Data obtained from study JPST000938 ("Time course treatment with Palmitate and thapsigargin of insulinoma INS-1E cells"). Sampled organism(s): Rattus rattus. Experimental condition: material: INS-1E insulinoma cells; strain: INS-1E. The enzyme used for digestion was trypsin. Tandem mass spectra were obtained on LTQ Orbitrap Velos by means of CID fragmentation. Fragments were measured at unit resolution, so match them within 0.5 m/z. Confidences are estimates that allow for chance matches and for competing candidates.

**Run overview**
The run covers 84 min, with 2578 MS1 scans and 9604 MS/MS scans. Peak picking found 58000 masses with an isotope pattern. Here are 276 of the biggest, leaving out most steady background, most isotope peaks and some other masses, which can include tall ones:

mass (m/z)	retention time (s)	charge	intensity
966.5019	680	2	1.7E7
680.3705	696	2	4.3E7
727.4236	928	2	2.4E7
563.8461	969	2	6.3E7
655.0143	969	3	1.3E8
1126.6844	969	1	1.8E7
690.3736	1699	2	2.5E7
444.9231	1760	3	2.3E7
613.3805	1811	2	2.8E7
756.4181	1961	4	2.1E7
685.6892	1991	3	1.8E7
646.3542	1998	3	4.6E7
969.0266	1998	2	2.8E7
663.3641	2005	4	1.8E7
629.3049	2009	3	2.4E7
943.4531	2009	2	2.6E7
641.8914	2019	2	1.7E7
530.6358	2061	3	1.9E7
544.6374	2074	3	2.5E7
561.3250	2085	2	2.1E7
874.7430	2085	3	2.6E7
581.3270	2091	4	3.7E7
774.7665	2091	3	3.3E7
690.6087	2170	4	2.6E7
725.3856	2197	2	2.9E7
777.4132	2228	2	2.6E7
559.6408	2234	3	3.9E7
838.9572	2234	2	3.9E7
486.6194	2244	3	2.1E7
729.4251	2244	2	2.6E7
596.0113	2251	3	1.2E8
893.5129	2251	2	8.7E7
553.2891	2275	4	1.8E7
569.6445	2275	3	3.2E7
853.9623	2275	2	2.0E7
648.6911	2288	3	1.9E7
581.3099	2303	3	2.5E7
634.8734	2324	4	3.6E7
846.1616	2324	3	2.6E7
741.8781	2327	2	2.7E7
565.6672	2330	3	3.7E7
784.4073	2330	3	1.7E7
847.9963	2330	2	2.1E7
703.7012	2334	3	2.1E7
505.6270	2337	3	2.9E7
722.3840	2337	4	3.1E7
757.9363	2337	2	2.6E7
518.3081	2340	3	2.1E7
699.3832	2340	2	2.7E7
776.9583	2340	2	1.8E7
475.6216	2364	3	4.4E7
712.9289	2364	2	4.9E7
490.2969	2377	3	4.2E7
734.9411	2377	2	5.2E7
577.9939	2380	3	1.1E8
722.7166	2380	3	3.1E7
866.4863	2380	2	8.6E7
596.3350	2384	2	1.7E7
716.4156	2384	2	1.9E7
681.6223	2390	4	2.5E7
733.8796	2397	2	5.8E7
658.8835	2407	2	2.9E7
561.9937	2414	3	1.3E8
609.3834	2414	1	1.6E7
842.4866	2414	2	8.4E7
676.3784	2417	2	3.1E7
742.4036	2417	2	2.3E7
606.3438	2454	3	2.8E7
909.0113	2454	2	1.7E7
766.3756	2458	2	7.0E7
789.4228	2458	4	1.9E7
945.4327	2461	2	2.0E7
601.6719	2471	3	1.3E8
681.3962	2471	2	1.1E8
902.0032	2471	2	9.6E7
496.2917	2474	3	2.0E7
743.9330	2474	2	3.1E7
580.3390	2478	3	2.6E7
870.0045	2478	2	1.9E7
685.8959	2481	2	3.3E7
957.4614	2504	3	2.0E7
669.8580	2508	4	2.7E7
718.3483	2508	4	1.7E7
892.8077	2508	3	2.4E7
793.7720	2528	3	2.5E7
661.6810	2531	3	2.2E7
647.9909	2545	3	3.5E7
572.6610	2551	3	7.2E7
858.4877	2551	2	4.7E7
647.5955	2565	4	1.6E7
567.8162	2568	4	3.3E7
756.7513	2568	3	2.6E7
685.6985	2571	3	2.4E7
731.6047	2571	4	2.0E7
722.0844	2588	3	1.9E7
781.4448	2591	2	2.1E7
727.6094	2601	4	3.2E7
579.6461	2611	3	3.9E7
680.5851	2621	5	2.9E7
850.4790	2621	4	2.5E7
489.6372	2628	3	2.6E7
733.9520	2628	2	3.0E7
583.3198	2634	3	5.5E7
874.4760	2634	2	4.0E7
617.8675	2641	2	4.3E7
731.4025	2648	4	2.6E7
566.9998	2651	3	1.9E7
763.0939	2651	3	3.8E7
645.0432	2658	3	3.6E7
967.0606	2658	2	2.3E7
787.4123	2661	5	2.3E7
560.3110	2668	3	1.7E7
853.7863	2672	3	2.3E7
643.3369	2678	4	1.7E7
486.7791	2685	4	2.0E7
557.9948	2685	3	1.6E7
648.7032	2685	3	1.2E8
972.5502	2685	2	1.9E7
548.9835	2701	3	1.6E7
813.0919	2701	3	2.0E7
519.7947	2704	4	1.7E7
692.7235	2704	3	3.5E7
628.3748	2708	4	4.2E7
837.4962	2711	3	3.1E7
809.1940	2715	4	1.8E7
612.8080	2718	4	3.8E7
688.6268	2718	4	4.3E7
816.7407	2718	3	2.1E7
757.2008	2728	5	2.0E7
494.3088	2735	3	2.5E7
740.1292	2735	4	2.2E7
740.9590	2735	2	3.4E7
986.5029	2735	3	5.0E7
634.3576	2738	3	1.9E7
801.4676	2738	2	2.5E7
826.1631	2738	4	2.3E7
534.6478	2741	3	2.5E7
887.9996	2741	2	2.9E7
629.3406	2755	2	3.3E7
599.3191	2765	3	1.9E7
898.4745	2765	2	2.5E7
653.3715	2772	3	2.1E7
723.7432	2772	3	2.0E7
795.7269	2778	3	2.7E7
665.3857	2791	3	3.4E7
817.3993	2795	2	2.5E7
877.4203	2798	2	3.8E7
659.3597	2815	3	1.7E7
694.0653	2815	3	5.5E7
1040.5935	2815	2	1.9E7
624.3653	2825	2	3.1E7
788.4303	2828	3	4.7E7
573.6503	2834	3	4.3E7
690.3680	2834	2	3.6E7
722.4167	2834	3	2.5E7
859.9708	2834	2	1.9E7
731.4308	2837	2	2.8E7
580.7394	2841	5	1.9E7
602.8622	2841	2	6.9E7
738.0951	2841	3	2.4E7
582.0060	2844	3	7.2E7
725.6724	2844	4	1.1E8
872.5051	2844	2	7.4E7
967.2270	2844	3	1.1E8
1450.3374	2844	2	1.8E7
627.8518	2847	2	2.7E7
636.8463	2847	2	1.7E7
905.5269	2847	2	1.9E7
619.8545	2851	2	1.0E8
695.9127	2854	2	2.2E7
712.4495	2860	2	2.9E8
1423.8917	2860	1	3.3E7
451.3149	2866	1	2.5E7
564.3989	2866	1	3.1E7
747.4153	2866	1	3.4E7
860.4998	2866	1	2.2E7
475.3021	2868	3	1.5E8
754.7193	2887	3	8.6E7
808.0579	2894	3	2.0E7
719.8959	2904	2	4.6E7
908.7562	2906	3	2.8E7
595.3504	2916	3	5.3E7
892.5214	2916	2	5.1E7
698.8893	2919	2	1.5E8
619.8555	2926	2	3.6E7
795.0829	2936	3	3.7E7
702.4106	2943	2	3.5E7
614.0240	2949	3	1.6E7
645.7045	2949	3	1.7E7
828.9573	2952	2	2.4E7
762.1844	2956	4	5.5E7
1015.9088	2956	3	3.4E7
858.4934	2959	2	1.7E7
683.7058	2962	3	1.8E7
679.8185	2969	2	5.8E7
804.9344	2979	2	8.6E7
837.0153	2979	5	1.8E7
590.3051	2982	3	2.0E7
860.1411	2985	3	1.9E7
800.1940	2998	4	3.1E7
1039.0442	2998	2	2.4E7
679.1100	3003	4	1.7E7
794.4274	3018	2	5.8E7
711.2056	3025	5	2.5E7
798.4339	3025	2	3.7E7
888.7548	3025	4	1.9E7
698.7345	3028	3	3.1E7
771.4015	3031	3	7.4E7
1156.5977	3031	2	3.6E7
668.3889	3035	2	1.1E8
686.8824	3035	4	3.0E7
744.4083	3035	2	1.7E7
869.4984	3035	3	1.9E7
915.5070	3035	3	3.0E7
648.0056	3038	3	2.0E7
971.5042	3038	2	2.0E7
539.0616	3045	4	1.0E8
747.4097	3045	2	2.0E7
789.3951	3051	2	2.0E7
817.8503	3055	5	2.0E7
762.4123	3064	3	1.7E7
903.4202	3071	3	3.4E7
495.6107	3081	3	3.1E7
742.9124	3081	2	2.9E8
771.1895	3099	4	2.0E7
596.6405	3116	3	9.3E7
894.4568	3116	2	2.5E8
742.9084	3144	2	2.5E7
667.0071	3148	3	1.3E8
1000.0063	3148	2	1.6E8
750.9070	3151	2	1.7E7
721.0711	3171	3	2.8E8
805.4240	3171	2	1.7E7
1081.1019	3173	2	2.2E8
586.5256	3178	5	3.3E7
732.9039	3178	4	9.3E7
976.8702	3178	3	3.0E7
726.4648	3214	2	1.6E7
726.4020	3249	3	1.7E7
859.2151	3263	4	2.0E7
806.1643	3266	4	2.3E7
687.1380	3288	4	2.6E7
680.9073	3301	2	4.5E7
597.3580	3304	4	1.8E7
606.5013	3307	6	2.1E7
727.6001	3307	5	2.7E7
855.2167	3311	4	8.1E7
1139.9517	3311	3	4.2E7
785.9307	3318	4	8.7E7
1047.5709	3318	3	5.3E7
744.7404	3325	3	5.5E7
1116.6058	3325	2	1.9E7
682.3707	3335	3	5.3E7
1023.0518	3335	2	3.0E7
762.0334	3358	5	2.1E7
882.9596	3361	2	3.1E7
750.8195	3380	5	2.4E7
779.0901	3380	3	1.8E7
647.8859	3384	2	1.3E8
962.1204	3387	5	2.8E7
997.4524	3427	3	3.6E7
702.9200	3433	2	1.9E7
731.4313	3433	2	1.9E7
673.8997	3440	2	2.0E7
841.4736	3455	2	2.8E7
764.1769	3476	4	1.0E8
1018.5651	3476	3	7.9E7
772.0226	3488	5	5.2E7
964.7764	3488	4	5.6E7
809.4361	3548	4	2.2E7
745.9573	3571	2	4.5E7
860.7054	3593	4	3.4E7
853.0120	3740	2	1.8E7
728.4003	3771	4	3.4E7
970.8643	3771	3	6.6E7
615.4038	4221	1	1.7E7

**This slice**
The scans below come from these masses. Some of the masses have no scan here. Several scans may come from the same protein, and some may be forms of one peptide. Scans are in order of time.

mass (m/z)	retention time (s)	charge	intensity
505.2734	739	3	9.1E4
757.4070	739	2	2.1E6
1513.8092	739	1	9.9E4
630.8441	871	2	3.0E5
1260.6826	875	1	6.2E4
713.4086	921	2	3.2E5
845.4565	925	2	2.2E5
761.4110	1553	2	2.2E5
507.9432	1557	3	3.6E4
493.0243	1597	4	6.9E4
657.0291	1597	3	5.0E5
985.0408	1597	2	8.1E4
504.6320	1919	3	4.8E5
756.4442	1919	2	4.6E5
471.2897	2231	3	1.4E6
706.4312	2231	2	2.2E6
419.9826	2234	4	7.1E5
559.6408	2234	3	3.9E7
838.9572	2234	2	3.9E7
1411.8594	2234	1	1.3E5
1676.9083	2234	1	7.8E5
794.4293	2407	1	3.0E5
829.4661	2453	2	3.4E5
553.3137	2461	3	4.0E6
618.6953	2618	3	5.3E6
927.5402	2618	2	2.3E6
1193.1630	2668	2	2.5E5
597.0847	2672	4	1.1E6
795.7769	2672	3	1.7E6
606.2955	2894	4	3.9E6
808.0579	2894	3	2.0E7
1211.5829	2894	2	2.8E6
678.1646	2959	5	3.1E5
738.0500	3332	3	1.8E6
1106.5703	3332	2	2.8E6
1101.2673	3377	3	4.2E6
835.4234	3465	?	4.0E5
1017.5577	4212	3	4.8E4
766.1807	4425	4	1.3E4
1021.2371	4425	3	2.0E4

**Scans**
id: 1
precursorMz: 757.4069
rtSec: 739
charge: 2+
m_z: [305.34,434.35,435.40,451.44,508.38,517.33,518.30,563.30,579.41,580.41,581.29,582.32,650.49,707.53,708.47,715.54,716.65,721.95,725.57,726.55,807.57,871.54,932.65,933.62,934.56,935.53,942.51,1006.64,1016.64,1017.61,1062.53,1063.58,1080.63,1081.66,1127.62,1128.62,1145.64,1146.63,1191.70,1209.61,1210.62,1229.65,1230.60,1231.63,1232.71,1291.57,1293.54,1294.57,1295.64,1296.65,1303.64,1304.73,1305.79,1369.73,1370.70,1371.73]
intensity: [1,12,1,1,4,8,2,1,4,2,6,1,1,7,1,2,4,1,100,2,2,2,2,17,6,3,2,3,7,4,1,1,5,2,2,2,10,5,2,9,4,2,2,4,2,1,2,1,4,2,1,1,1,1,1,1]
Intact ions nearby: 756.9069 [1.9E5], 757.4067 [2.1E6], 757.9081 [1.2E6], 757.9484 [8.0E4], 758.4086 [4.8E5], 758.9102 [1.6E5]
Best hit: [+304.2054]-EM[+15.9949]PEGAAGK[+304.2054] 0.99
Protein: Very long chain fatty acid elongase 2 (Elovl2, D4A612, Rattus norvegicus)
Fragment annotation:
- y7, 933.62
- b1, 434.35
- y5, 707.53
- y7+i, 934.56
- b2, 581.29
- y8, 1080.63
- y3, 579.41
- y2, 508.38
- b6, 935.53
- b7, 1006.64
- y8+i, 1081.66
- b4, 807.57
- y1, 451.44
- b1+i, 435.40
- y5+i, 708.47
- b2+i, 582.32

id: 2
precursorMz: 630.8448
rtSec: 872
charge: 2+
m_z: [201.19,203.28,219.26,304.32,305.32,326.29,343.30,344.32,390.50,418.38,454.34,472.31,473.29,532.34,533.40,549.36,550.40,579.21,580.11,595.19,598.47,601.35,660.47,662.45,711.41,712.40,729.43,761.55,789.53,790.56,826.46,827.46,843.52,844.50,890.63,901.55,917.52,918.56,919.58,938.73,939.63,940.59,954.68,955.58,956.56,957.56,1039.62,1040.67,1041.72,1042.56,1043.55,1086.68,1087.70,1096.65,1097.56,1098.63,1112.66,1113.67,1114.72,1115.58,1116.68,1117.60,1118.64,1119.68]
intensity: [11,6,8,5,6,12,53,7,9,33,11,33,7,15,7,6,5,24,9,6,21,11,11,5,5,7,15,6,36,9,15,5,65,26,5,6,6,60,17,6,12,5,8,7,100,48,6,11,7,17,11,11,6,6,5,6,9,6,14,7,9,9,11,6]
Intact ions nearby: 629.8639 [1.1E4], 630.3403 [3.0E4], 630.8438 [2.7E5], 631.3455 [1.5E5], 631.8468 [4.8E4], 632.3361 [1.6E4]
Best hit: [+304.2054]-LNQEEPAR 0.99
Protein: FYN-binding protein 1 (Fyb1, D3ZIE4, Rattus norvegicus)
Fragment annotation:
- y7, 843.52
- b5, 918.56
- y3, 343.30
- b4, 789.53
- b1, 418.38
- y4, 472.31
- y7+i, 844.50
- b5+i, 919.58
- y7-NH3, 826.46
- b2, 532.34
- y6, 729.43
- y3-NH3, 326.29
- b3, 660.47
- y5, 601.35
- y4-H2O, 454.34
- b7, 1086.68
- a1, 390.50
- b4+i, 790.56
- y4+i, 473.29
- b2+i, 533.40
- y6-NH3, 712.40
- b5-NH3, 901.55
- a4, 761.55
- b7+i, 1087.70
- a5, 890.63
- y6-H2O, 711.41
- y7-NH3+i, 827.46

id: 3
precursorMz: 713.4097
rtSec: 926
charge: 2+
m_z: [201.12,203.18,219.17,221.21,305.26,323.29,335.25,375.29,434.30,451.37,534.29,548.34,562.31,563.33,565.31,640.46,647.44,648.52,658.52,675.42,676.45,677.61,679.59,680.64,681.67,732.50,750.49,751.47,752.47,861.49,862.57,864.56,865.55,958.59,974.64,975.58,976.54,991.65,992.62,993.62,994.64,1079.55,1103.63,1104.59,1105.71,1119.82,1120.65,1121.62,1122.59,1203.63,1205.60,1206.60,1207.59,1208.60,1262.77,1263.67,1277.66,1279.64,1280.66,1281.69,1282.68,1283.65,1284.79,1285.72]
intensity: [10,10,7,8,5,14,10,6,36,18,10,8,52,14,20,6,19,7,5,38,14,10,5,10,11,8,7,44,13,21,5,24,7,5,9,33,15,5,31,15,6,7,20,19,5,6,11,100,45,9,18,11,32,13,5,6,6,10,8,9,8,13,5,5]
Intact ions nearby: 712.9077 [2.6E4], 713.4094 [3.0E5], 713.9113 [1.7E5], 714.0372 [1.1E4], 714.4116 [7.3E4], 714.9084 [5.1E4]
Best hit: [+304.2054]-EQIGENK[+304.2054] 0.90
Protein: Microtubule-actin cross-linking factor 1 (Macf1, D3ZHV2, Rattus norvegicus)
Fragment annotation:
- b2, 562.31
- y4, 751.47
- b3, 675.42
- b1, 434.30
- b6, 975.58
- y6, 992.62
- y5, 864.56
- b5, 861.49
- y2, 565.31
- a3, 647.44
- y1, 451.37
- b6+i, 976.54
- y6+i, 993.62
- b2+i, 563.33
- y4+i, 752.47
- a2, 534.29
- y6-H2O, 974.64
- b4, 732.50
- y2-NH3, 548.34
- y5+i, 865.55
- b5+i, 862.57
- b3-NH3, 658.52
- b6-NH3, 958.59

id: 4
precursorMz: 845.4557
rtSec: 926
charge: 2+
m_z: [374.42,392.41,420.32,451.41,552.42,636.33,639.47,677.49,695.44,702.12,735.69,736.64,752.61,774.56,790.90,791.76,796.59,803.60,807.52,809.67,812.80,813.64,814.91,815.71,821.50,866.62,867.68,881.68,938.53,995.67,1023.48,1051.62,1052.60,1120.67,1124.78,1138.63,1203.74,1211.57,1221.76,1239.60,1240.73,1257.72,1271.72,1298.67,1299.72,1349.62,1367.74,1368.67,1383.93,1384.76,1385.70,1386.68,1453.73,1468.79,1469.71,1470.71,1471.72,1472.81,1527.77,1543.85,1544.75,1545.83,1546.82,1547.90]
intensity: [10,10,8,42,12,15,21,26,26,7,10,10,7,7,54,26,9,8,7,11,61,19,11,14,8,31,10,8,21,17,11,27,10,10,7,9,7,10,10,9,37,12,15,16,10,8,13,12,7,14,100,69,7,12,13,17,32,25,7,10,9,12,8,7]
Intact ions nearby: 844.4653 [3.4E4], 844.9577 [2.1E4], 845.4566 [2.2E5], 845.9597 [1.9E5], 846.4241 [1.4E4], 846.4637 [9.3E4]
Best hit: [+304.2054]-SSSEEGGLSTK[+304.2054] 0.99
Protein: Nuclear speckle splicing regulatory protein 1 (Nsrp1, Q4FZU3, Rattus norvegicus)
Fragment annotation:
- y1 or a2, 451.41
- y6, 866.62
- b8, 1051.62
- b4-H2O, 677.49
- b4, 695.44
- y3, 639.47
- b7, 938.53
- y7, 995.67
- y10, 1298.67
- y2, 552.42
- y5, 809.67
- y6+i, 867.68
- b8+i, 1052.60
- b9-H2O, 1120.67
- b10-H2O, 1221.76
- b1, 392.41
- y10+i, 1299.72
- b10, 1239.60
- b9, 1138.63
- y4, 752.61
- b5-NH3, 807.52
- y8, 1124.78

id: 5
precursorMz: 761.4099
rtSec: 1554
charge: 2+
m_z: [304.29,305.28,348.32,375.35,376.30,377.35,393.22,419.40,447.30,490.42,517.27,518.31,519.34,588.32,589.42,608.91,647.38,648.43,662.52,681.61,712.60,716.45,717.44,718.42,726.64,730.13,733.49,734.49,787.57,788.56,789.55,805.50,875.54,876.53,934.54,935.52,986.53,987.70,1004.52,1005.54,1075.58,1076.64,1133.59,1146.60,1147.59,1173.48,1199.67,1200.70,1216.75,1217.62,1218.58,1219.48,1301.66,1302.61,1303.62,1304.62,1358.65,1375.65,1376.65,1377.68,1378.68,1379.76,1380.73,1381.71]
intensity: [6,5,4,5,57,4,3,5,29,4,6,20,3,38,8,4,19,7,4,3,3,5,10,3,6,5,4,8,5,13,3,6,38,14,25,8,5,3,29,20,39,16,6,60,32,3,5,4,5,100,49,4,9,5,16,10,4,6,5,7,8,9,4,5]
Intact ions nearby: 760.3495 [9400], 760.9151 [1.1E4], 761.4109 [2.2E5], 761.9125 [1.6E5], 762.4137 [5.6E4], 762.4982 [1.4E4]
Best hit: [+304.2054]-AAAESAEAQTIR 0.99
Protein: TOX high mobility group box family member 3 (Tox3, B7SBD2, Rattus norvegicus)
Fragment annotation:
- b10-NH3, 1217.62
- y11, 1146.60
- b1, 376.30
- b10-NH3+i, 1218.58
- y10, 1075.58
- y5, 588.32
- y8, 875.54
- y11+i, 1147.59
- b2, 447.30
- y9, 1004.52
- b7, 934.54
- b8, 1005.54
- b3, 518.31
- b4, 647.38
- y10+i, 1076.64
- y8+i, 876.53
- y7, 788.56
- y6, 717.44
- b7+i, 935.52
- y5+i, 589.42
- b5, 734.49
- b4+i, 648.43
- b6, 805.50
- y4, 517.27
- b9, 1133.59
- b10-H2O, 1216.75
- y9-H2O, 986.53
- b5-H2O, 716.45
- b6-H2O, 787.57
- a2, 419.40
- a1, 348.32
- a3, 490.42
- b1+i, 377.35
- y7+i, 789.55
- y9-H2O+i, 987.70
- b3+i, 519.34
- y6+i, 718.42

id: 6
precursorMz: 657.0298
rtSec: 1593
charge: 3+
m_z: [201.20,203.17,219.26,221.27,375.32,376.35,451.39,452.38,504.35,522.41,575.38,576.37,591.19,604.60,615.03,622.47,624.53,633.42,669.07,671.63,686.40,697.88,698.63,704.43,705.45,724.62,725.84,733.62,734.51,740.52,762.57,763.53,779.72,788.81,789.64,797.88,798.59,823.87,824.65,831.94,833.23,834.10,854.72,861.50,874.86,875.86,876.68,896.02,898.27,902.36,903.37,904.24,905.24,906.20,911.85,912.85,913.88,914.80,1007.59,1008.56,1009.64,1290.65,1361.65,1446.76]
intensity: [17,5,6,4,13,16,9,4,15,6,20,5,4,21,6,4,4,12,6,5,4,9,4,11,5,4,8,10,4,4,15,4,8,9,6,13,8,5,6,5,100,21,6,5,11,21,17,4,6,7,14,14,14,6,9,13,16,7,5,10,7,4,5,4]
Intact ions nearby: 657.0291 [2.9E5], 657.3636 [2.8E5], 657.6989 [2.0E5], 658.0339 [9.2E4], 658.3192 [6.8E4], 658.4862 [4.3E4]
Best hit: [+304.2054]-AQEEAK[+304.2054]EAELSR 0.99
Protein: DnaJ heat shock protein family (Hsp40) member C9 (Dnajc9, A0ABK0KXH0, Rattus norvegicus)
Fragment annotation:
- y8^2, 604.60
- y5, 575.38
- b1, 376.35
- y4 or b2, 504.35
- b4, 762.57
- y3, 375.32
- b9^2 or y11^2, 797.88
- b3, 633.42
- y6, 704.43
- y10^2 or b8^2, 733.62
- b7^2, 697.88
- y9^2, 669.07
- b10^2, 854.72
- b11^2, 898.27
- y5+i, 576.37
- y6+i, 705.45
- b6-H2O^2, 624.53
- y6-H2O, 686.40
- b4+i, 763.53

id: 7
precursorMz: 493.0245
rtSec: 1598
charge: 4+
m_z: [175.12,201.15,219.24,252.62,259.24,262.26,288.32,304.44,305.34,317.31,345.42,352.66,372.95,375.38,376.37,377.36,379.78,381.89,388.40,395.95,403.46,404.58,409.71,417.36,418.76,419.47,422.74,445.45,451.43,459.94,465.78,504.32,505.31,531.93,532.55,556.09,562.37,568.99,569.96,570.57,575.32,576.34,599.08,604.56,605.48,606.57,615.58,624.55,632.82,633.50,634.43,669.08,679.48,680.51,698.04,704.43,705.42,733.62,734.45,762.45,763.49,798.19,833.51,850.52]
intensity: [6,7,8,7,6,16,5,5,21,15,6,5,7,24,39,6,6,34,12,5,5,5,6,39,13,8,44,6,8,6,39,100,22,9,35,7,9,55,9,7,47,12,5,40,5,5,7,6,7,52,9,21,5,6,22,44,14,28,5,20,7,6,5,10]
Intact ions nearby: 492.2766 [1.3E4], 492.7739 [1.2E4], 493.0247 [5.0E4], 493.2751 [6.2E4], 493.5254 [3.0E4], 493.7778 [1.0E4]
Same neutral mass as scan 6, at another charge and at about the same time. The peaks in common include that scan's b1, b4, b7^2, y3, y5, y6, y8^2 and y9^2.
Best hit: [+304.2054]-AQEEAK[+304.2054]EAELSR 0.99
Protein: DnaJ heat shock protein family (Hsp40) member C9 (Dnajc9, A0ABK0KXH0, Rattus norvegicus)
Fragment annotation:
- y4 or b2, 504.32
- y7^2, 568.99
- b3 or b6^2, 633.50
- y5, 575.32
- y6, 704.43
- y8^2, 604.56
- b1, 376.37
- y10^2 or b8^2, 733.62
- y3, 375.38
- b7^2, 698.04
- y9^2, 669.08
- b4, 762.45
- y2, 262.26
- b3^2, 317.31
- y6+i, 705.42
- y5+i, 576.34
- b4+i, 763.49
- b1+i, 377.36
- y1, 175.12
- b5, 833.51

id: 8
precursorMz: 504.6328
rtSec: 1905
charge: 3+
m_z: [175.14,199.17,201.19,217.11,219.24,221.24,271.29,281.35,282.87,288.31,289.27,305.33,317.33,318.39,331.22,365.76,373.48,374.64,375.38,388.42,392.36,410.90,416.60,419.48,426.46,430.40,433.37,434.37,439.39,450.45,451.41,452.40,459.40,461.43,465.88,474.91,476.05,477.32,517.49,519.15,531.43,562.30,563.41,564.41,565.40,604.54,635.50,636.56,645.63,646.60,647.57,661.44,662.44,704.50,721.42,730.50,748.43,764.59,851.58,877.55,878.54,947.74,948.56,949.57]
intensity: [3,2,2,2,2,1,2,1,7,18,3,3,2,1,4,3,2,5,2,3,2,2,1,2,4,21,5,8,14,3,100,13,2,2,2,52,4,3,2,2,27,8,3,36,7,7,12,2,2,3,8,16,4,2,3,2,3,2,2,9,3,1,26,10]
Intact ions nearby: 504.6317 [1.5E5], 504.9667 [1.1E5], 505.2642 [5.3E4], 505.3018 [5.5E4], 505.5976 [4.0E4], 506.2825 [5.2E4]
Best hit: [+304.2054]-EQVSEAIK[+304.2054] 0.90; [+304.2054]-EQVSEALK[+304.2054] 0.05
The I/L forms fit the peaks equally well.
Protein: Microtubule-actin cross-linking factor 1 (Macf1, D3ZHV2, Rattus norvegicus) (or a close relative)
Fragment annotation (first sequence):
- y1, 451.41
- b6^2, 474.91
- y2, 564.41
- b6, 948.56
- b5-H2O^2, 430.40
- b3, 661.44
- b5^2, 439.39
- y1+i, 452.40
- y3, 635.50
- b6+i, 949.57
- b5, 877.55
- b1 or y1-NH3, 434.37
- b2, 562.30
- y2^2, 282.87
- y2+i, 565.40
- y1-H2O, 433.37
- y5^2, 426.46
- b3+i, 662.44
- b4, 748.43
- b4-H2O^2, 365.76
- b5+i, 878.54
- b2+i, 563.41
- y3+i, 636.56
- b6-H2O^2, 465.88
- y4, 764.59
- y5, 851.58

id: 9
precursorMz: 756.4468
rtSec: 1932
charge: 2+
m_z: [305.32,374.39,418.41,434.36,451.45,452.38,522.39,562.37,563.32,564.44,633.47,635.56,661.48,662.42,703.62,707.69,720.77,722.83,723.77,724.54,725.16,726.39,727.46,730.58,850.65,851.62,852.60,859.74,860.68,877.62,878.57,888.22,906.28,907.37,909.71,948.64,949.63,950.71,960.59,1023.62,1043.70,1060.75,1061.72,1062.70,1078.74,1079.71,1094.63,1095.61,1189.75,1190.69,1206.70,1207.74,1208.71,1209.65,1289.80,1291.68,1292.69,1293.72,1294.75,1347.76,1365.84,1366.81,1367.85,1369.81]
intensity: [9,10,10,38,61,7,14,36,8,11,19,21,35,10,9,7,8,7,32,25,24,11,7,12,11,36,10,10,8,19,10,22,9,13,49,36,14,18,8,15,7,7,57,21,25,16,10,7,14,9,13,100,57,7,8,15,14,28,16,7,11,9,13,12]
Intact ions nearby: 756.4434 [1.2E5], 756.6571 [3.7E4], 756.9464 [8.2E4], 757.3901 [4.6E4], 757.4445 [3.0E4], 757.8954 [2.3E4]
Same neutral mass as scan 8, in a different charge state and at about the same time. The peaks in common include scan 8's b2, b3, b5, b6, y1, y2, y3 and y5.
Best hit: [+304.2054]-EQVSEAIK[+304.2054] 0.90; [+304.2054]-EQVSEALK[+304.2054] 0.05
The I/L forms fit the peaks equally well.
Protein: Microtubule-actin cross-linking factor 1 (Macf1, D3ZHV2, Rattus norvegicus) (or a close relative)
Fragment annotation (first sequence):
- y1, 451.45
- b7, 1061.72
- b1, 434.36
- b2, 562.37
- y5, 851.62
- b6, 948.64
- b3, 661.48
- y7, 1078.74
- b7+i, 1062.70
- y3, 635.56
- b5, 877.62
- a3, 633.47
- y6, 950.71
- y7+i, 1079.71
- b6+i, 949.63
- b4-H2O, 730.58
- y2, 564.44
- y5+i, 852.60
- b3+i, 662.42
- b5+i, 878.57
- b2+i, 563.32
- y1+i, 452.38
- y7-H2O, 1060.75
- b7-H2O, 1043.70

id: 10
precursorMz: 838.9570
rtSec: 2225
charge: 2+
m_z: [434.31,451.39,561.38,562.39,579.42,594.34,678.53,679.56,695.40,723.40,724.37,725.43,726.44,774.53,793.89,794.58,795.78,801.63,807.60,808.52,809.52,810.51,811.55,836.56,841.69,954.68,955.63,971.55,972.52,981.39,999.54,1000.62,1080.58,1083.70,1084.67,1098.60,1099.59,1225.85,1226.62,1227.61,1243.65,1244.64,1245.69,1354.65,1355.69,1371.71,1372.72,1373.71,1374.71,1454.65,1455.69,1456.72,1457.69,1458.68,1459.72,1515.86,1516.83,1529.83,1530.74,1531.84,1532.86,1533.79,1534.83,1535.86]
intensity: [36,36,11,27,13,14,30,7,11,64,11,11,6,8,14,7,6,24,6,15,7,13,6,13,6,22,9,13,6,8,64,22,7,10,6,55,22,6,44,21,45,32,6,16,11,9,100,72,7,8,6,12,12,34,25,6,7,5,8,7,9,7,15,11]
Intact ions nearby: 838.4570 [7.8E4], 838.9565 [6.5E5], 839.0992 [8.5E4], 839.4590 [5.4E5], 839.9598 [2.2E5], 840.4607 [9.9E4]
Best hit: [+304.2054]-EC[+57.0215]ELYVQK[+304.2054] 0.99
Protein: cAMP-dependent protein kinase type I-alpha regulatory subunit (Prkar1a, P09456, Rattus norvegicus)
Fragment annotation:
- b5, 999.54
- b3, 723.40
- b6, 1098.60
- y7, 1243.65
- b7, 1226.62
- y1, 451.39
- b1, 434.31
- y7+i, 1244.64
- y3, 678.53
- y2-NH3, 562.39
- y5, 954.68
- b6+i, 1099.59
- b5+i, 1000.62
- b7+i, 1227.61
- a4, 808.52
- b2, 594.34
- y2, 579.42
- b4, 836.56
- a5, 971.55
- b3+i, 724.37
- a3, 695.40
- y2-H2O, 561.38
- y6, 1083.70
- y5+i, 955.63
- y3+i, 679.56
- b6-H2O, 1080.58
- y4, 841.69
- y6+i, 1084.67
- y7-H2O, 1225.85

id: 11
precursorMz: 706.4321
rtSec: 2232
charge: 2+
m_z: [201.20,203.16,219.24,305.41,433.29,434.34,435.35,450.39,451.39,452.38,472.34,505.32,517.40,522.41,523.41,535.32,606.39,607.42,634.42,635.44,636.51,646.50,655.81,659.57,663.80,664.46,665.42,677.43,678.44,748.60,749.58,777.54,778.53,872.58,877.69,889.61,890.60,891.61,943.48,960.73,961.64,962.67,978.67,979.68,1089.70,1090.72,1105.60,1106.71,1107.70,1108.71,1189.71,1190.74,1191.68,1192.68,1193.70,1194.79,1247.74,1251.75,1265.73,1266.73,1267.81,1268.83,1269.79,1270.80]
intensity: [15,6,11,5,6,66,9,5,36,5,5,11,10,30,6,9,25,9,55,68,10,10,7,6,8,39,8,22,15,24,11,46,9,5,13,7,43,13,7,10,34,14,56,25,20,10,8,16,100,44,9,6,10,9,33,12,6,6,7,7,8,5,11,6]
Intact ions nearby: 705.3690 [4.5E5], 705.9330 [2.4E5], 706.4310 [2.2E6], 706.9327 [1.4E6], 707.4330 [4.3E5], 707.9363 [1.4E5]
Best hit: [+304.2054]-ETEILAK[+304.2054] 0.99
Protein: Microtubule-actin cross-linking factor 1 (Macf1, D3ZHV2, Rattus norvegicus)
Fragment annotation:
- y3, 635.44
- b1, 434.34
- y6, 978.67
- b4, 777.54
- b5, 890.60
- b3, 664.46
- y1, 451.39
- b6, 961.64
- y2, 522.41
- y6+i, 979.68
- y4, 748.60
- b6+i, 962.67
- b5+i, 891.61
- y5, 877.69
- y4+i, 749.58
- y2-NH3, 505.32
- b3-H2O, 646.50
- b2-H2O, 517.40
- y6-H2O, 960.73
- b2, 535.32
- b4+i, 778.53
- b1+i, 435.35
- b3+i, 665.42
- b6-H2O, 943.48
- y2+i, 523.41
- y1-H2O, 433.29
- y1+i, 452.38
- b5-H2O, 872.58

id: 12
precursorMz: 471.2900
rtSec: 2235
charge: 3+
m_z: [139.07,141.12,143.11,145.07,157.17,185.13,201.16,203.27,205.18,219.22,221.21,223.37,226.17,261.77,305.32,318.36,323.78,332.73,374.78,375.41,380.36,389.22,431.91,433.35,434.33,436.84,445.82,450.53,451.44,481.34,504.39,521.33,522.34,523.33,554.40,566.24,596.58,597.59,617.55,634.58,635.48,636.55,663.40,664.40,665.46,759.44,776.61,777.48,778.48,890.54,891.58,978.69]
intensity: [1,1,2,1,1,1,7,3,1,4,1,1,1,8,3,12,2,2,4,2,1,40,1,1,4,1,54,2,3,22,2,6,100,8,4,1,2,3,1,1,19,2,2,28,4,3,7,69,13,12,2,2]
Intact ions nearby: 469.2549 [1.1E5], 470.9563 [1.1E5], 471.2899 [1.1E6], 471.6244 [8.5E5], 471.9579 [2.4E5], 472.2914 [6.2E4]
The same neutral mass as scan 11, in a different charge state and at about the same time. Recurring here: that scan's b1, b3, b4, b5, y1, y2, y3 and y6.
Best hit: [+304.2054]-ETEILAK[+304.2054] 0.99
Protein: Microtubule-actin cross-linking factor 1 (Macf1, D3ZHV2, Rattus norvegicus)
Fragment annotation:
- y2, 522.34
- b4, 777.48
- b5^2, 445.82
- b4^2, 389.22
- b3, 664.40
- y3, 635.48
- b4+i, 778.48
- y3^2, 318.36
- b5, 890.54
- y2^2, 261.77
- y2+i, 523.33
- b1, 434.33
- y4^2, 374.78
- b3+i, 665.46
- y1, 451.44
- b4-H2O, 759.44
- y2-H2O, 504.39
- y6, 978.69
- b5+i, 891.58
- y3+i, 636.55

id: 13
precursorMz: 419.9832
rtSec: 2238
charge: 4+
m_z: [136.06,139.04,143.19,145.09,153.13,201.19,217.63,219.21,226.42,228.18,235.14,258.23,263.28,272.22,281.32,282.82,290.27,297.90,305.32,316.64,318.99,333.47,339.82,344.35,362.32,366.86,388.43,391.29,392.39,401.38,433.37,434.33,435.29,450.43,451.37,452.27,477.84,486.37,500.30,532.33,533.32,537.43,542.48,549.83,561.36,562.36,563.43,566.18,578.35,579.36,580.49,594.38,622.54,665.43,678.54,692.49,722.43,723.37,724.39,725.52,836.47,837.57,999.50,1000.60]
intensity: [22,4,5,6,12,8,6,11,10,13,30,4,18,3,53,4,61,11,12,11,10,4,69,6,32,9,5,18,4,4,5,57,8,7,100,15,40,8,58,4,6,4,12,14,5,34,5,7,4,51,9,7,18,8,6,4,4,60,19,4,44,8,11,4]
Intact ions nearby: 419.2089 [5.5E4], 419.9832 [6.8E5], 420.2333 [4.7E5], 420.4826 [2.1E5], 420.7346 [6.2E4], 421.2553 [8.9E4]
The same neutral mass as scan 10, in a different charge state and at about the same time. Recurring here: scan 10's b1, b2, b3, b4, b5, y1, y2 and y3.
Best hit: [+304.2054]-EC[+57.0215]ELYVQK[+304.2054] 0.99
Protein: cAMP-dependent protein kinase type I-alpha regulatory subunit (Prkar1a, P09456, Rattus norvegicus)
Fragment annotation:
- y1, 451.37
- y3^2, 339.82
- y2^2, 290.27
- b3, 723.37
- b5^2, 500.30
- b1, 434.33
- y2, 579.36
- b4, 836.47
- y5^2, 477.84
- y2-NH3, 562.36
- b3^2, 362.32
- Imm-Y, 136.06
- b3+i, 724.39
- y7^2, 622.54
- y1+i, 452.27
- b6^2, 549.83
- y6^2, 542.48
- b2^2, 297.90
- b5, 999.50
- y1^2, 226.42
- y2+i, 580.49
- b1+i, 435.29
- b4+i, 837.57
- b2, 594.38
- y6-H2O^2, 533.32
- y3, 678.54
- y1-H2O, 433.37
- y2-NH3+i, 563.43
- y2-H2O, 561.36
- b5+i, 1000.60

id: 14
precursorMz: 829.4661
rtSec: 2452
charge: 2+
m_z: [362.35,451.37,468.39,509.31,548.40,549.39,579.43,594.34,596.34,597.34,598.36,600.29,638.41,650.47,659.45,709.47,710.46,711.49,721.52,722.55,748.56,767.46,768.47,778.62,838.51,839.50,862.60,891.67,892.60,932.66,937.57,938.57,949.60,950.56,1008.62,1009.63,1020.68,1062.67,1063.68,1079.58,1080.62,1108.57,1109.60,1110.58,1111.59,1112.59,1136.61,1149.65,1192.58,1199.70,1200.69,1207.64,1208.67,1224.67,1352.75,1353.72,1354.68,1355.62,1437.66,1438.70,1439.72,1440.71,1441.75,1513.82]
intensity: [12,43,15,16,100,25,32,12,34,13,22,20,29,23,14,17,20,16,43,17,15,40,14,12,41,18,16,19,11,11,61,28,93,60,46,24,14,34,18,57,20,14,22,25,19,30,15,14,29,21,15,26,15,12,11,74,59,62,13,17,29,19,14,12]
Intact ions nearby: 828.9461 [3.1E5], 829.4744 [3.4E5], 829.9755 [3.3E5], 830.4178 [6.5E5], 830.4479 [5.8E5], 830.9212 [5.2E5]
Best hit: [+304.2054]-GFEEAVAAGAK[+304.2054] 0.99
Protein: Hydroxymethylglutaryl-CoA lyase, mitochondrial (Hmgcl, P97519, Rattus norvegicus)
Fragment annotation:
- b6, 937.57
- b8, 1079.58
- b7, 1008.62
- y1, 451.37
- y5, 721.52
- b5, 838.51
- b4, 767.46
- y3, 579.43
- b3, 638.41
- b6+i, 938.57
- b10, 1207.64
- b7+i, 1009.63
- y4, 650.47
- b8+i, 1080.62
- y7, 891.67
- b5+i, 839.50
- y5+i, 722.55
- b2, 509.31
- b10+i, 1208.67
- b9, 1136.61
- b4+i, 768.47
- y9, 1149.65
- y8, 1020.68
- b1, 362.35
- y7+i, 892.60

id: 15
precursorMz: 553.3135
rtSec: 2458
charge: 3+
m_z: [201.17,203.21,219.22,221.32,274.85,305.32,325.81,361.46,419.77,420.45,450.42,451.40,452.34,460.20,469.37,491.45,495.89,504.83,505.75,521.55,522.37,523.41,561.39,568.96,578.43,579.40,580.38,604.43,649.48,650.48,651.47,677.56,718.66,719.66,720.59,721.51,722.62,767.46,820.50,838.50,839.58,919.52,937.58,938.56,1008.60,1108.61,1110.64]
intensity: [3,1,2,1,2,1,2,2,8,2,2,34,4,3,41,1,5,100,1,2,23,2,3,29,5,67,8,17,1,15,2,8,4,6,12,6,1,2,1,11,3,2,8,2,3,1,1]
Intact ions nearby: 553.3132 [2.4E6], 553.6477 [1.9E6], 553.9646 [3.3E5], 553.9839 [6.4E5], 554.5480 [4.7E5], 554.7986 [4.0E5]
Same neutral mass as scan 14, at another charge and at about the same time. Recurring here: scan 14's b4, b5, b6, b7, y1, y3 and y4.
Best hit: [+304.2054]-GFEEAVAAGAK[+304.2054] 0.99
Protein: Hydroxymethylglutaryl-CoA lyase, mitochondrial (Hmgcl, P97519, Rattus norvegicus)
Fragment annotation:
- b7^2, 504.83
- y3, 579.40
- b6^2, 469.37
- y1, 451.40
- b9^2, 568.96
- y2, 522.37
- b10^2, 604.43
- y4, 650.48
- b5, 838.50
- b5^2, 419.77
- b6, 937.58
- y3+i, 580.38
- b7-H2O^2, 495.89
- y1+i, 452.34
- b7, 1008.60
- b5+i, 839.58
- y3-H2O, 561.39
- y2+i, 523.41
- b4, 767.46
- b6+i, 938.56
- y5^2, 361.46
- y4+i, 651.47

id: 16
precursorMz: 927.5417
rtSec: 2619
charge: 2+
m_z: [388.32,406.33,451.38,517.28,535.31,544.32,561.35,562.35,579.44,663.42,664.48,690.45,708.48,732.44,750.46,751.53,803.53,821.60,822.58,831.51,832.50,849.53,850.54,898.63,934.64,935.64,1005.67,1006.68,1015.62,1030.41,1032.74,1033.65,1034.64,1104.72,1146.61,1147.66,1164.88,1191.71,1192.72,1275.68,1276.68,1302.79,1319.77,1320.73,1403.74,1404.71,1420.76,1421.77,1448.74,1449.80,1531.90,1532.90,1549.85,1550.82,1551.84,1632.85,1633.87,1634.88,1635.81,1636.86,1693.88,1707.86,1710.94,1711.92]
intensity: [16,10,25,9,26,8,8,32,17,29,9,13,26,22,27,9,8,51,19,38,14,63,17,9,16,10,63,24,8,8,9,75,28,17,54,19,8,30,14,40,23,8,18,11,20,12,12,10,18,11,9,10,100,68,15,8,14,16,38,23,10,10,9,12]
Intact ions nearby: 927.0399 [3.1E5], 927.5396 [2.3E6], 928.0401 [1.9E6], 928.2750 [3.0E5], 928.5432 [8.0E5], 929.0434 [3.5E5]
Best hit: [+304.2054]-TEQSVALLEQK[+304.2054] 0.99
Protein: Microtubule-actin cross-linking factor 1 (Macf1, D3ZHV2, Rattus norvegicus)
Fragment annotation:
- b7, 1033.65
- b5, 849.53
- y6, 1005.67
- b8, 1146.61
- y4, 821.60
- b9, 1275.68
- b5-H2O, 831.51
- y8, 1191.71
- b3, 663.42
- b7+i, 1034.64
- b4, 750.46
- y3, 708.48
- b2, 535.31
- y1, 451.38
- y6+i, 1006.68
- b9+i, 1276.68
- b4-H2O, 732.44
- b10, 1403.74
- b8+i, 1147.66
- y4+i, 822.58
- y9, 1319.77
- y10, 1448.74
- y2, 579.44
- b5+i, 850.54
- y7, 1104.72
- y5, 934.64
- y8+i, 1192.72
- y3-H2O, 690.45
- b10+i, 1404.71
- y9+i, 1320.73
- y10+i, 1449.80
- y5+i, 935.64
- b1, 406.33
- b4+i, 751.53
- b2-H2O, 517.28
- b3+i, 664.48
- b7-H2O, 1015.62
- y2-H2O, 561.35
- y9-NH3, 1302.79
- y4-H2O, 803.53

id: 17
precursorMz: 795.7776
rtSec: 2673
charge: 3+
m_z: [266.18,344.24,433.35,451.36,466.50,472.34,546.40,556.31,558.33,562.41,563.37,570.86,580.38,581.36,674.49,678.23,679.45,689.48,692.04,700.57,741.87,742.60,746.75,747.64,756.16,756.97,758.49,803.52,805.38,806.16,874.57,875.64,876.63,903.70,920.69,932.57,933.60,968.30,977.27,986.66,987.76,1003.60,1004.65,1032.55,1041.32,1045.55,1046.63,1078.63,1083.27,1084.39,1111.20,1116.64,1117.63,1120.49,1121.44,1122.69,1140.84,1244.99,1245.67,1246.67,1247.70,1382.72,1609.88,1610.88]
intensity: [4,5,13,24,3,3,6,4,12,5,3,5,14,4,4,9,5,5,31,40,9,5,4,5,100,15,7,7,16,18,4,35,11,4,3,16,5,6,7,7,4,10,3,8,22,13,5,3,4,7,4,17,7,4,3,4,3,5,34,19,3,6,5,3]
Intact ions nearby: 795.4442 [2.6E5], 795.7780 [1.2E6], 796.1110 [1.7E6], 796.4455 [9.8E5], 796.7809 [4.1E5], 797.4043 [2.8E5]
Best hit: [+304.2054]-QLQEELAEHQVPVEK[+304.2054] 0.99
Protein: Microtubule-actin cross-linking factor 1 (Macf1, D3ZHV2, Rattus norvegicus)
Fragment annotation:
- b10^2, 756.16
- y5, 875.64
- b8, 1245.67
- b9^2, 692.04
- y1, 451.36
- b8+i, 1246.67
- b7, 1116.64
- b11^2, 805.38
- b5, 932.57
- y2, 580.38
- b1, 433.35
- b6, 1045.55
- y5+i, 876.63
- y6, 1003.60
- y6-NH3, 986.66
- b4, 803.52
- y14^2, 977.27
- y4-H2O, 758.49
- b7+i, 1117.63
- b2, 546.40
- b9, 1382.72
- b5+i, 933.60
- b6+i, 1046.63
- b11, 1609.88
- y7^2, 570.86
- b3, 674.49
- y7-H2O, 1122.69
- y6-NH3+i, 987.76
- y2+i, 581.36
- b13^2, 903.70
- y7, 1140.84
- y6+i, 1004.65
- y13^2, 920.69
- b11+i, 1610.88

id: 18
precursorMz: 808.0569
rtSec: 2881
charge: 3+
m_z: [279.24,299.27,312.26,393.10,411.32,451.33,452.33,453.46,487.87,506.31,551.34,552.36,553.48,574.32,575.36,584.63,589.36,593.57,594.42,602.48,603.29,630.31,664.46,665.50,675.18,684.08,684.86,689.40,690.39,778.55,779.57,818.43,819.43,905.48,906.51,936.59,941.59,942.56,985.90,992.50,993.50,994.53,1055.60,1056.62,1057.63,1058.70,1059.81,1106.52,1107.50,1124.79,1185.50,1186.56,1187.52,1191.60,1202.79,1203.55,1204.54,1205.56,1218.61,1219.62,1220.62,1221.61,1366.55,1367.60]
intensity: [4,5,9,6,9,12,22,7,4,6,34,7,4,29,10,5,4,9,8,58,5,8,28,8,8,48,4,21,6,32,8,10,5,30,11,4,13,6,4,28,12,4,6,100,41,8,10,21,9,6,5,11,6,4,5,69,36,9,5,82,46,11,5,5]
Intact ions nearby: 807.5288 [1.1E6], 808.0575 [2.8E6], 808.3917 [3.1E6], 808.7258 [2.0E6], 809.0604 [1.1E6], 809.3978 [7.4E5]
Best hit: [+304.2054]-FVINYDYPNSSEDYVHR 0.99
Protein: RNA helicase (Ddx17, A6HSS3, Rattus norvegicus)
Fragment annotation:
- b6, 1056.62
- b7, 1219.62
- y10, 1203.55
- y10^2, 602.48
- y11^2, 684.08
- b7+i, 1220.62
- b6+i, 1057.63
- y10+i, 1204.54
- b2, 551.34
- b4, 778.55
- y7, 905.48
- y4, 574.32
- b3, 664.46
- y8, 992.50
- b1, 452.33
- y5, 689.40
- y9, 1106.52
- b5, 941.59
- y8+i, 993.50
- y10-NH3, 1186.56
- y7+i, 906.51
- y6, 818.43
- y4+i, 575.36
- y3, 411.32
- y9+i, 1107.50
- y2, 312.26
- b3+i, 665.50
- b4+i, 779.57
- b1+i, 453.46
- b2+i, 552.36
- b16^2, 1124.79
- y5+i, 690.39
- y10-NH3+i, 1187.52
- b5+i, 942.56
- y6+i, 819.43
- y11, 1366.55
- y11+i, 1367.60
- y8-H2O^2, 487.87
- y15^2, 936.59
- y16^2, 985.90

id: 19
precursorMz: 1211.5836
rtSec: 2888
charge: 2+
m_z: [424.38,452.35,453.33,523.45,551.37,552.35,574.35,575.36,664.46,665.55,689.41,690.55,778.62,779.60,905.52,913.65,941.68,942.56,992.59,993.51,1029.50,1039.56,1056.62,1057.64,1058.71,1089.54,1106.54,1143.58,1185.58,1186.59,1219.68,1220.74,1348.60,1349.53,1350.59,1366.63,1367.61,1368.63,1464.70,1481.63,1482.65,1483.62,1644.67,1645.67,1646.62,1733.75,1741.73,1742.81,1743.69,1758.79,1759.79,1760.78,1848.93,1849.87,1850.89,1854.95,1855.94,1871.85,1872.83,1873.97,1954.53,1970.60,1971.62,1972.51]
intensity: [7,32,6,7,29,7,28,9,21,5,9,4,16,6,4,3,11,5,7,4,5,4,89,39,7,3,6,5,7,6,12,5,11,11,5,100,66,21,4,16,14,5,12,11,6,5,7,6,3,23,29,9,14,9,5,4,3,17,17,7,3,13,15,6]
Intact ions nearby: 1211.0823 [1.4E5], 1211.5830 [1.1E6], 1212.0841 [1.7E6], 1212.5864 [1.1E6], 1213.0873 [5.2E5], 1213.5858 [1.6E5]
The same neutral mass as scan 18, in a different charge state and at about the same time. The peaks in common include scan 18's b6, b7, y4, y5, y7, y8, y9 and y11.
Best hit: [+304.2054]-FVINYDYPNSSEDYVHR 0.99
Protein: RNA helicase (Ddx17, A6HSS3, Rattus norvegicus)
Fragment annotation:
- y11, 1366.63
- b6, 1056.62
- y11+i, 1367.61
- b6+i, 1057.64
- b1, 452.35
- b2, 551.37
- y14+i, 1759.79
- y4, 574.35
- y14, 1758.79
- b3, 664.46
- y15+i, 1872.83
- y15, 1871.85
- y12, 1481.63
- b4, 778.62
- y12+i, 1482.65
- b13, 1848.93
- y13, 1644.67
- b7, 1219.68
- y11-NH3, 1349.53
- y11-H2O, 1348.60
- b5, 941.68
- y13+i, 1645.67
- y4+i, 575.36
- b13+i, 1849.87
- y5, 689.41
- b2+i, 552.35
- y14-NH3, 1741.73
- a1, 424.38
- a2, 523.45
- y8, 992.59
- y10-H2O, 1185.58
- y9, 1106.54
- y14-NH3+i, 1742.81
- b1+i, 453.33
- b4+i, 779.60
- b7+i, 1220.74
- b3+i, 665.55
- b12, 1733.75
- b5+i, 942.56
- y11-NH3+i, 1350.59
- y8+i, 993.51
- y7, 905.52
- b6-NH3, 1039.56
- y12-NH3, 1464.70
- y15-NH3, 1854.95
- y5+i, 690.55
- y9-NH3, 1089.54
- a5, 913.65
- y15-NH3+i, 1855.94

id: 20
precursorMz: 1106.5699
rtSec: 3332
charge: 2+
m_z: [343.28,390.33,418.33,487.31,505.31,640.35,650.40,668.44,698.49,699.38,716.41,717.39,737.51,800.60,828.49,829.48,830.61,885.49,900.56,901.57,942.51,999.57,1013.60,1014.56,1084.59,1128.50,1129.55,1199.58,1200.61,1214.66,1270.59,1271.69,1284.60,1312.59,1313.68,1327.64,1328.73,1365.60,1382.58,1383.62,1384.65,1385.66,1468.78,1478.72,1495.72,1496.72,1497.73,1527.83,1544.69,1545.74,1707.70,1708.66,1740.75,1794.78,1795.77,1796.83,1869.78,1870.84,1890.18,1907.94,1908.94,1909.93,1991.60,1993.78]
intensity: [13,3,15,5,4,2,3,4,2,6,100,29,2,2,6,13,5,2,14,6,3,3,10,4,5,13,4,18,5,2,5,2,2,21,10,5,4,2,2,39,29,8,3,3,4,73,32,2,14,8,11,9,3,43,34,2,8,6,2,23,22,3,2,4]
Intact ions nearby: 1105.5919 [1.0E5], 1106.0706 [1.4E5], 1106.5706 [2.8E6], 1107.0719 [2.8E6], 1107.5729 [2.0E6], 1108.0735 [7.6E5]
Best hit: [+304.2054]-LSYC[+57.0215]GGGEALAIPFEPAR 0.99
Protein: UPF0598 protein C8orf82 homolog (Q642A4, Rattus norvegicus)
Fragment annotation:
- y6, 716.41
- b12, 1496.72
- y17, 1794.78
- b11, 1383.62
- y17+i, 1795.77
- b12+i, 1497.73
- y6+i, 717.39
- b10, 1312.59
- b9, 1199.58
- b1, 418.33
- y8, 900.56
- y15, 1544.69
- b8, 1128.50
- y7, 829.48
- y3, 343.28
- y16, 1707.70
- y9, 1013.60
- b10+i, 1313.68
- y16+i, 1708.66
- b15, 1869.78
- y15+i, 1545.74
- y8+i, 901.57
- y6-NH3, 699.38
- b4, 828.49
- b15+i, 1870.84
- y12, 1270.59
- b9+i, 1200.61
- y7+i, 830.61
- y13, 1327.64
- y10, 1084.59
- b2-H2O, 487.31
- b3, 668.44
- y13+i, 1328.73
- b2, 505.31
- y9+i, 1014.56
- b8+i, 1129.55
- b7, 999.57
- b3-H2O, 650.40
- a12, 1468.78
- b12-H2O, 1478.72
- b14, 1740.75
- b6, 942.51
- a1, 390.33
- b5, 885.49
- b11-H2O, 1365.60
- y6-H2O, 698.49
- a3, 640.35
- y12+i, 1271.69
- y15-NH3, 1527.83
- a10, 1284.60

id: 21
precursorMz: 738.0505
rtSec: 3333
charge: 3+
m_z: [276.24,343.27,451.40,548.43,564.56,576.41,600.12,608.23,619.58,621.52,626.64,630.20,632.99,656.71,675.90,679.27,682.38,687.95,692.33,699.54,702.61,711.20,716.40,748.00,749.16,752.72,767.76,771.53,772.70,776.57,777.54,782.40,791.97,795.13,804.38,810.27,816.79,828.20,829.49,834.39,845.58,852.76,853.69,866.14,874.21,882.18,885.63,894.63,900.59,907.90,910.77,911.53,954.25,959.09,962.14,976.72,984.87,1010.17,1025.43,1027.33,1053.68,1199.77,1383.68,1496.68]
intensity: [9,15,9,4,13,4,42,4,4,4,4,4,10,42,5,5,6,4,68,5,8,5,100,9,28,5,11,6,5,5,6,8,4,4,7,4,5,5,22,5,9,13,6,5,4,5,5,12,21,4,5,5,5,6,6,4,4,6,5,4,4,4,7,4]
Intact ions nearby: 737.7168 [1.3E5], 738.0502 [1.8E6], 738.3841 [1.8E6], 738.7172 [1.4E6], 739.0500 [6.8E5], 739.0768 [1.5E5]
Same neutral mass as scan 20, in a different charge state and at about the same time. Recurring here: scan 20's b11, b12, y3, y6, y7 and y8.
Best hit: [+304.2054]-LSYC[+57.0215]GGGEALAIPFEPAR 0.99
Protein: UPF0598 protein C8orf82 homolog (Q642A4, Rattus norvegicus)
Fragment annotation:
- y6, 716.40
- b11^2, 692.33
- b9^2, 600.12
- b10^2, 656.71
- b12^2, 749.16
- y7, 829.49
- y8, 900.59
- y3, 343.27
- y16-H2O^2, 845.58
- b11, 1383.68
- b12, 1496.68

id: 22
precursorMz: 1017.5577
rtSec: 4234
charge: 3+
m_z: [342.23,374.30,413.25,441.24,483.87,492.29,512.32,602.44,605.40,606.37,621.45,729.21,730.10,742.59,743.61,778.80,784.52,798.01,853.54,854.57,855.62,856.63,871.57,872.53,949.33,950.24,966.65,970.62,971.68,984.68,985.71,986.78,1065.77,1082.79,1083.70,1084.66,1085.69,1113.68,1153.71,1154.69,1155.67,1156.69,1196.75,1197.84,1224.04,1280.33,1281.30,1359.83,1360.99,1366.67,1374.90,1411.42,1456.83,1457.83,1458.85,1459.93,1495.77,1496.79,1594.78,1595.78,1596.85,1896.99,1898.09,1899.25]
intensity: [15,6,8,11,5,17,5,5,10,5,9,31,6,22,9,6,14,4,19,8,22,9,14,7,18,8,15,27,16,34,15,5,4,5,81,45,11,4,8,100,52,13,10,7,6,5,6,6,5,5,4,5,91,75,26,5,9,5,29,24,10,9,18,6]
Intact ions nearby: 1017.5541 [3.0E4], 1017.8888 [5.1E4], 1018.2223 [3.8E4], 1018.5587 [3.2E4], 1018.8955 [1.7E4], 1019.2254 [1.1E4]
Best hit: [+304.2054]-SGTAYSLVAPDEVPYLLDLHLFLGR 0.99
Protein: ATP-dependent RNA helicase DDX54 (Ddx54, D3ZHY6, Rattus norvegicus)
Fragment annotation:
- b9, 1154.69
- y12, 1456.83
- y9 or b8, 1083.70
- y12+i, 1457.83
- b9+i, 1155.67
- y12^2, 729.21
- b13, 1594.78
- y8, 970.62
- b13+i, 1595.78
- y7, 855.62
- y6, 742.59
- b6-H2O, 853.54
- y16^2, 949.33
- y4, 492.29
- y8+i, 971.68
- b7-H2O, 966.65
- b5, 784.52
- b6, 871.57
- y5, 605.40
- y10, 1196.75
- y7+i, 856.63
- b4, 621.45
- y16, 1896.99
- b12, 1495.77
- y6+i, 743.61
- b6-H2O+i, 854.57
- y10+i, 1197.84
- b6+i, 872.53
- b20^2, 1224.04
- y11, 1359.83
- y13^2, 778.80
- b11, 1366.67
- y11+i, 1360.99
- y5+i, 606.37
- b21^2, 1280.33
- b12+i, 1496.79
- b13^2, 798.01

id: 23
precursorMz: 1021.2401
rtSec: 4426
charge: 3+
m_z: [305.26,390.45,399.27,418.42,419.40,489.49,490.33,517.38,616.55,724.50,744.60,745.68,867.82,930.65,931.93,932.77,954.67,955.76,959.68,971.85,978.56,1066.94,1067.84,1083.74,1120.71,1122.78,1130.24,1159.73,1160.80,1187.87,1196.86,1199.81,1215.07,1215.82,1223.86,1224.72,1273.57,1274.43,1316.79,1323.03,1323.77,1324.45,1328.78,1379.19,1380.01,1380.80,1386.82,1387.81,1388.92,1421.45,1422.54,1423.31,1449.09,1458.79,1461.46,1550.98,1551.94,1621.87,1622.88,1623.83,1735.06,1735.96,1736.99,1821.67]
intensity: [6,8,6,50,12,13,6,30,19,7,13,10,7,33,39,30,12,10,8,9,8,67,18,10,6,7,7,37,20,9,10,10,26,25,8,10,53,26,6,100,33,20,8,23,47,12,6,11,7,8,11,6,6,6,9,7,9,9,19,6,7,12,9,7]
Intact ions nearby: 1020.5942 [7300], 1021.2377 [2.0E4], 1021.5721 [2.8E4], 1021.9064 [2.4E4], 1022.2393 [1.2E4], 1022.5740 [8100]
Best hit: [+304.2054]-IVVQGEPGDEFFIILEGTAAVLQRR 0.90
Protein: cAMP-dependent protein kinase type I-alpha regulatory subunit (Prkar1a, P09456, Rattus norvegicus)
Fragment annotation:
- y24^2, 1323.03
- y19^2, 1066.94
- y23^2, 1273.57
- b1, 418.42
- y16^2, 931.93
- y21^2, 1159.73
- b6, 930.65
- b2, 517.38
- b3, 616.55
- b12, 1622.88
- b4, 744.60
- a2, 489.49
- b13, 1735.96
- b1+i, 419.40
- y9-NH3, 954.67
- y10-NH3, 1083.74
- b9, 1199.81
- y9, 971.85
- b13+i, 1736.99
- b10, 1328.78
- a1, 390.45
- y22^2, 1223.86
- y15^2, 867.82
- y6-H2O, 724.50
- b11-NH3, 1458.79
- b12+i, 1623.83

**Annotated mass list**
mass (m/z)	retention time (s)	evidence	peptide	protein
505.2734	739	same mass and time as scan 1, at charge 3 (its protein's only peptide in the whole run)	[+304.2054]-EM[+15.9949]PEGAAGK[+304.2054]	Elovl2 (rests on one peptide)
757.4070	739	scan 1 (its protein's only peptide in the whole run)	[+304.2054]-EM[+15.9949]PEGAAGK[+304.2054]	Elovl2 (rests on one peptide)
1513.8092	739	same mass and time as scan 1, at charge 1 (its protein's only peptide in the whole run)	[+304.2054]-EM[+15.9949]PEGAAGK[+304.2054]	Elovl2 (rests on one peptide)
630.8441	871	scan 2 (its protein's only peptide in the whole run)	[+304.2054]-LNQEEPAR	Fyb1 (rests on one peptide)
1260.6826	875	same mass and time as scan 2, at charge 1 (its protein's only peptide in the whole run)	[+304.2054]-LNQEEPAR	Fyb1 (rests on one peptide)
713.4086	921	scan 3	[+304.2054]-EQIGENK[+304.2054]	Macf1
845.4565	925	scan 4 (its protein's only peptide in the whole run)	[+304.2054]-SSSEEGGLSTK[+304.2054]	Nsrp1 (rests on one peptide)
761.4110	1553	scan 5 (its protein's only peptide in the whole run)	[+304.2054]-AAAESAEAQTIR	Tox3 (rests on one peptide)
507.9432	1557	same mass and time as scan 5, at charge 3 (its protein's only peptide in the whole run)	[+304.2054]-AAAESAEAQTIR	Tox3 (rests on one peptide)
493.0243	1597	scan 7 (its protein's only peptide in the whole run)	[+304.2054]-AQEEAK[+304.2054]EAELSR	Dnajc9 (rests on one peptide)
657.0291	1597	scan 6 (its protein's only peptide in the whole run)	[+304.2054]-AQEEAK[+304.2054]EAELSR	Dnajc9 (rests on one peptide)
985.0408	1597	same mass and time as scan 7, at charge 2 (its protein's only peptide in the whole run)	[+304.2054]-AQEEAK[+304.2054]EAELSR	Dnajc9 (rests on one peptide)
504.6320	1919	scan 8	[+304.2054]-EQVSEAIK[+304.2054]	Macf1 (or a close relative)
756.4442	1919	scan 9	[+304.2054]-EQVSEAIK[+304.2054]	Macf1 (or a close relative)
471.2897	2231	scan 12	[+304.2054]-ETEILAK[+304.2054]	Macf1
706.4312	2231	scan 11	[+304.2054]-ETEILAK[+304.2054]	Macf1
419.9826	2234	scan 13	[+304.2054]-EC[+57.0215]ELYVQK[+304.2054]	Prkar1a
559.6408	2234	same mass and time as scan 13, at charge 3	[+304.2054]-EC[+57.0215]ELYVQK[+304.2054]	Prkar1a
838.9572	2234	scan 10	[+304.2054]-EC[+57.0215]ELYVQK[+304.2054]	Prkar1a
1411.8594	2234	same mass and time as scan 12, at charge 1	[+304.2054]-ETEILAK[+304.2054]	Macf1
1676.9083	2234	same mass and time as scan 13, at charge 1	[+304.2054]-EC[+57.0215]ELYVQK[+304.2054]	Prkar1a
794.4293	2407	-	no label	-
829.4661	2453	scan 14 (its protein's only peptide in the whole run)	[+304.2054]-GFEEAVAAGAK[+304.2054]	Hmgcl (rests on one peptide)
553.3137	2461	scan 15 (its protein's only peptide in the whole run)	[+304.2054]-GFEEAVAAGAK[+304.2054]	Hmgcl (rests on one peptide)
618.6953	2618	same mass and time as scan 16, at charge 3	[+304.2054]-TEQSVALLEQK[+304.2054]	Macf1
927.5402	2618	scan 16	[+304.2054]-TEQSVALLEQK[+304.2054]	Macf1
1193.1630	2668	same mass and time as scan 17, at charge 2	[+304.2054]-QLQEELAEHQVPVEK[+304.2054]	Macf1
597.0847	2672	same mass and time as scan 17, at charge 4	[+304.2054]-QLQEELAEHQVPVEK[+304.2054]	Macf1
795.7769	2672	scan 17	[+304.2054]-QLQEELAEHQVPVEK[+304.2054]	Macf1
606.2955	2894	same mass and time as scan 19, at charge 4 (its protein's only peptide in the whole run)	[+304.2054]-FVINYDYPNSSEDYVHR	Ddx17 (rests on one peptide)
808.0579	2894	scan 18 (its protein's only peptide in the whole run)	[+304.2054]-FVINYDYPNSSEDYVHR	Ddx17 (rests on one peptide)
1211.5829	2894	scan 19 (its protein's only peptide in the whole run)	[+304.2054]-FVINYDYPNSSEDYVHR	Ddx17 (rests on one peptide)
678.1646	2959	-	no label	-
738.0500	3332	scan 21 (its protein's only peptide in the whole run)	[+304.2054]-LSYC[+57.0215]GGGEALAIPFEPAR	UPF0598 protein C8orf82 homolog (Q642A4) (rests on one peptide)
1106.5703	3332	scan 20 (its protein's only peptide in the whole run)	[+304.2054]-LSYC[+57.0215]GGGEALAIPFEPAR	UPF0598 protein C8orf82 homolog (Q642A4) (rests on one peptide)
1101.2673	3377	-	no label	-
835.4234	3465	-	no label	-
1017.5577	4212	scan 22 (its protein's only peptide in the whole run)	[+304.2054]-SGTAYSLVAPDEVPYLLDLHLFLGR	Ddx54 (rests on one peptide)
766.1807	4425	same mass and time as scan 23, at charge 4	[+304.2054]-IVVQGEPGDEFFIILEGTAAVLQRR	Prkar1a
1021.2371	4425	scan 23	[+304.2054]-IVVQGEPGDEFFIILEGTAAVLQRR	Prkar1a

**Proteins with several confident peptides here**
- Scans 3, 8, 9, 11, 12, 16 and 17: 5 peptides of Microtubule-actin cross-linking factor 1 (Macf1, D3ZHV2, Rattus norvegicus). These scans cover residues 361-367, 1479-1486, 1979-1993, 4454-4464 and 5184-5190 of its 5430 residues. 1 of the peptides could also come from a close relative.
- Scans 10, 13 and 23: 2 peptides of cAMP-dependent protein kinase type I-alpha regulatory subunit (Prkar1a, P09456, Rattus norvegicus). These scans cover residues 17-24 and 282-306 of its 381 residues.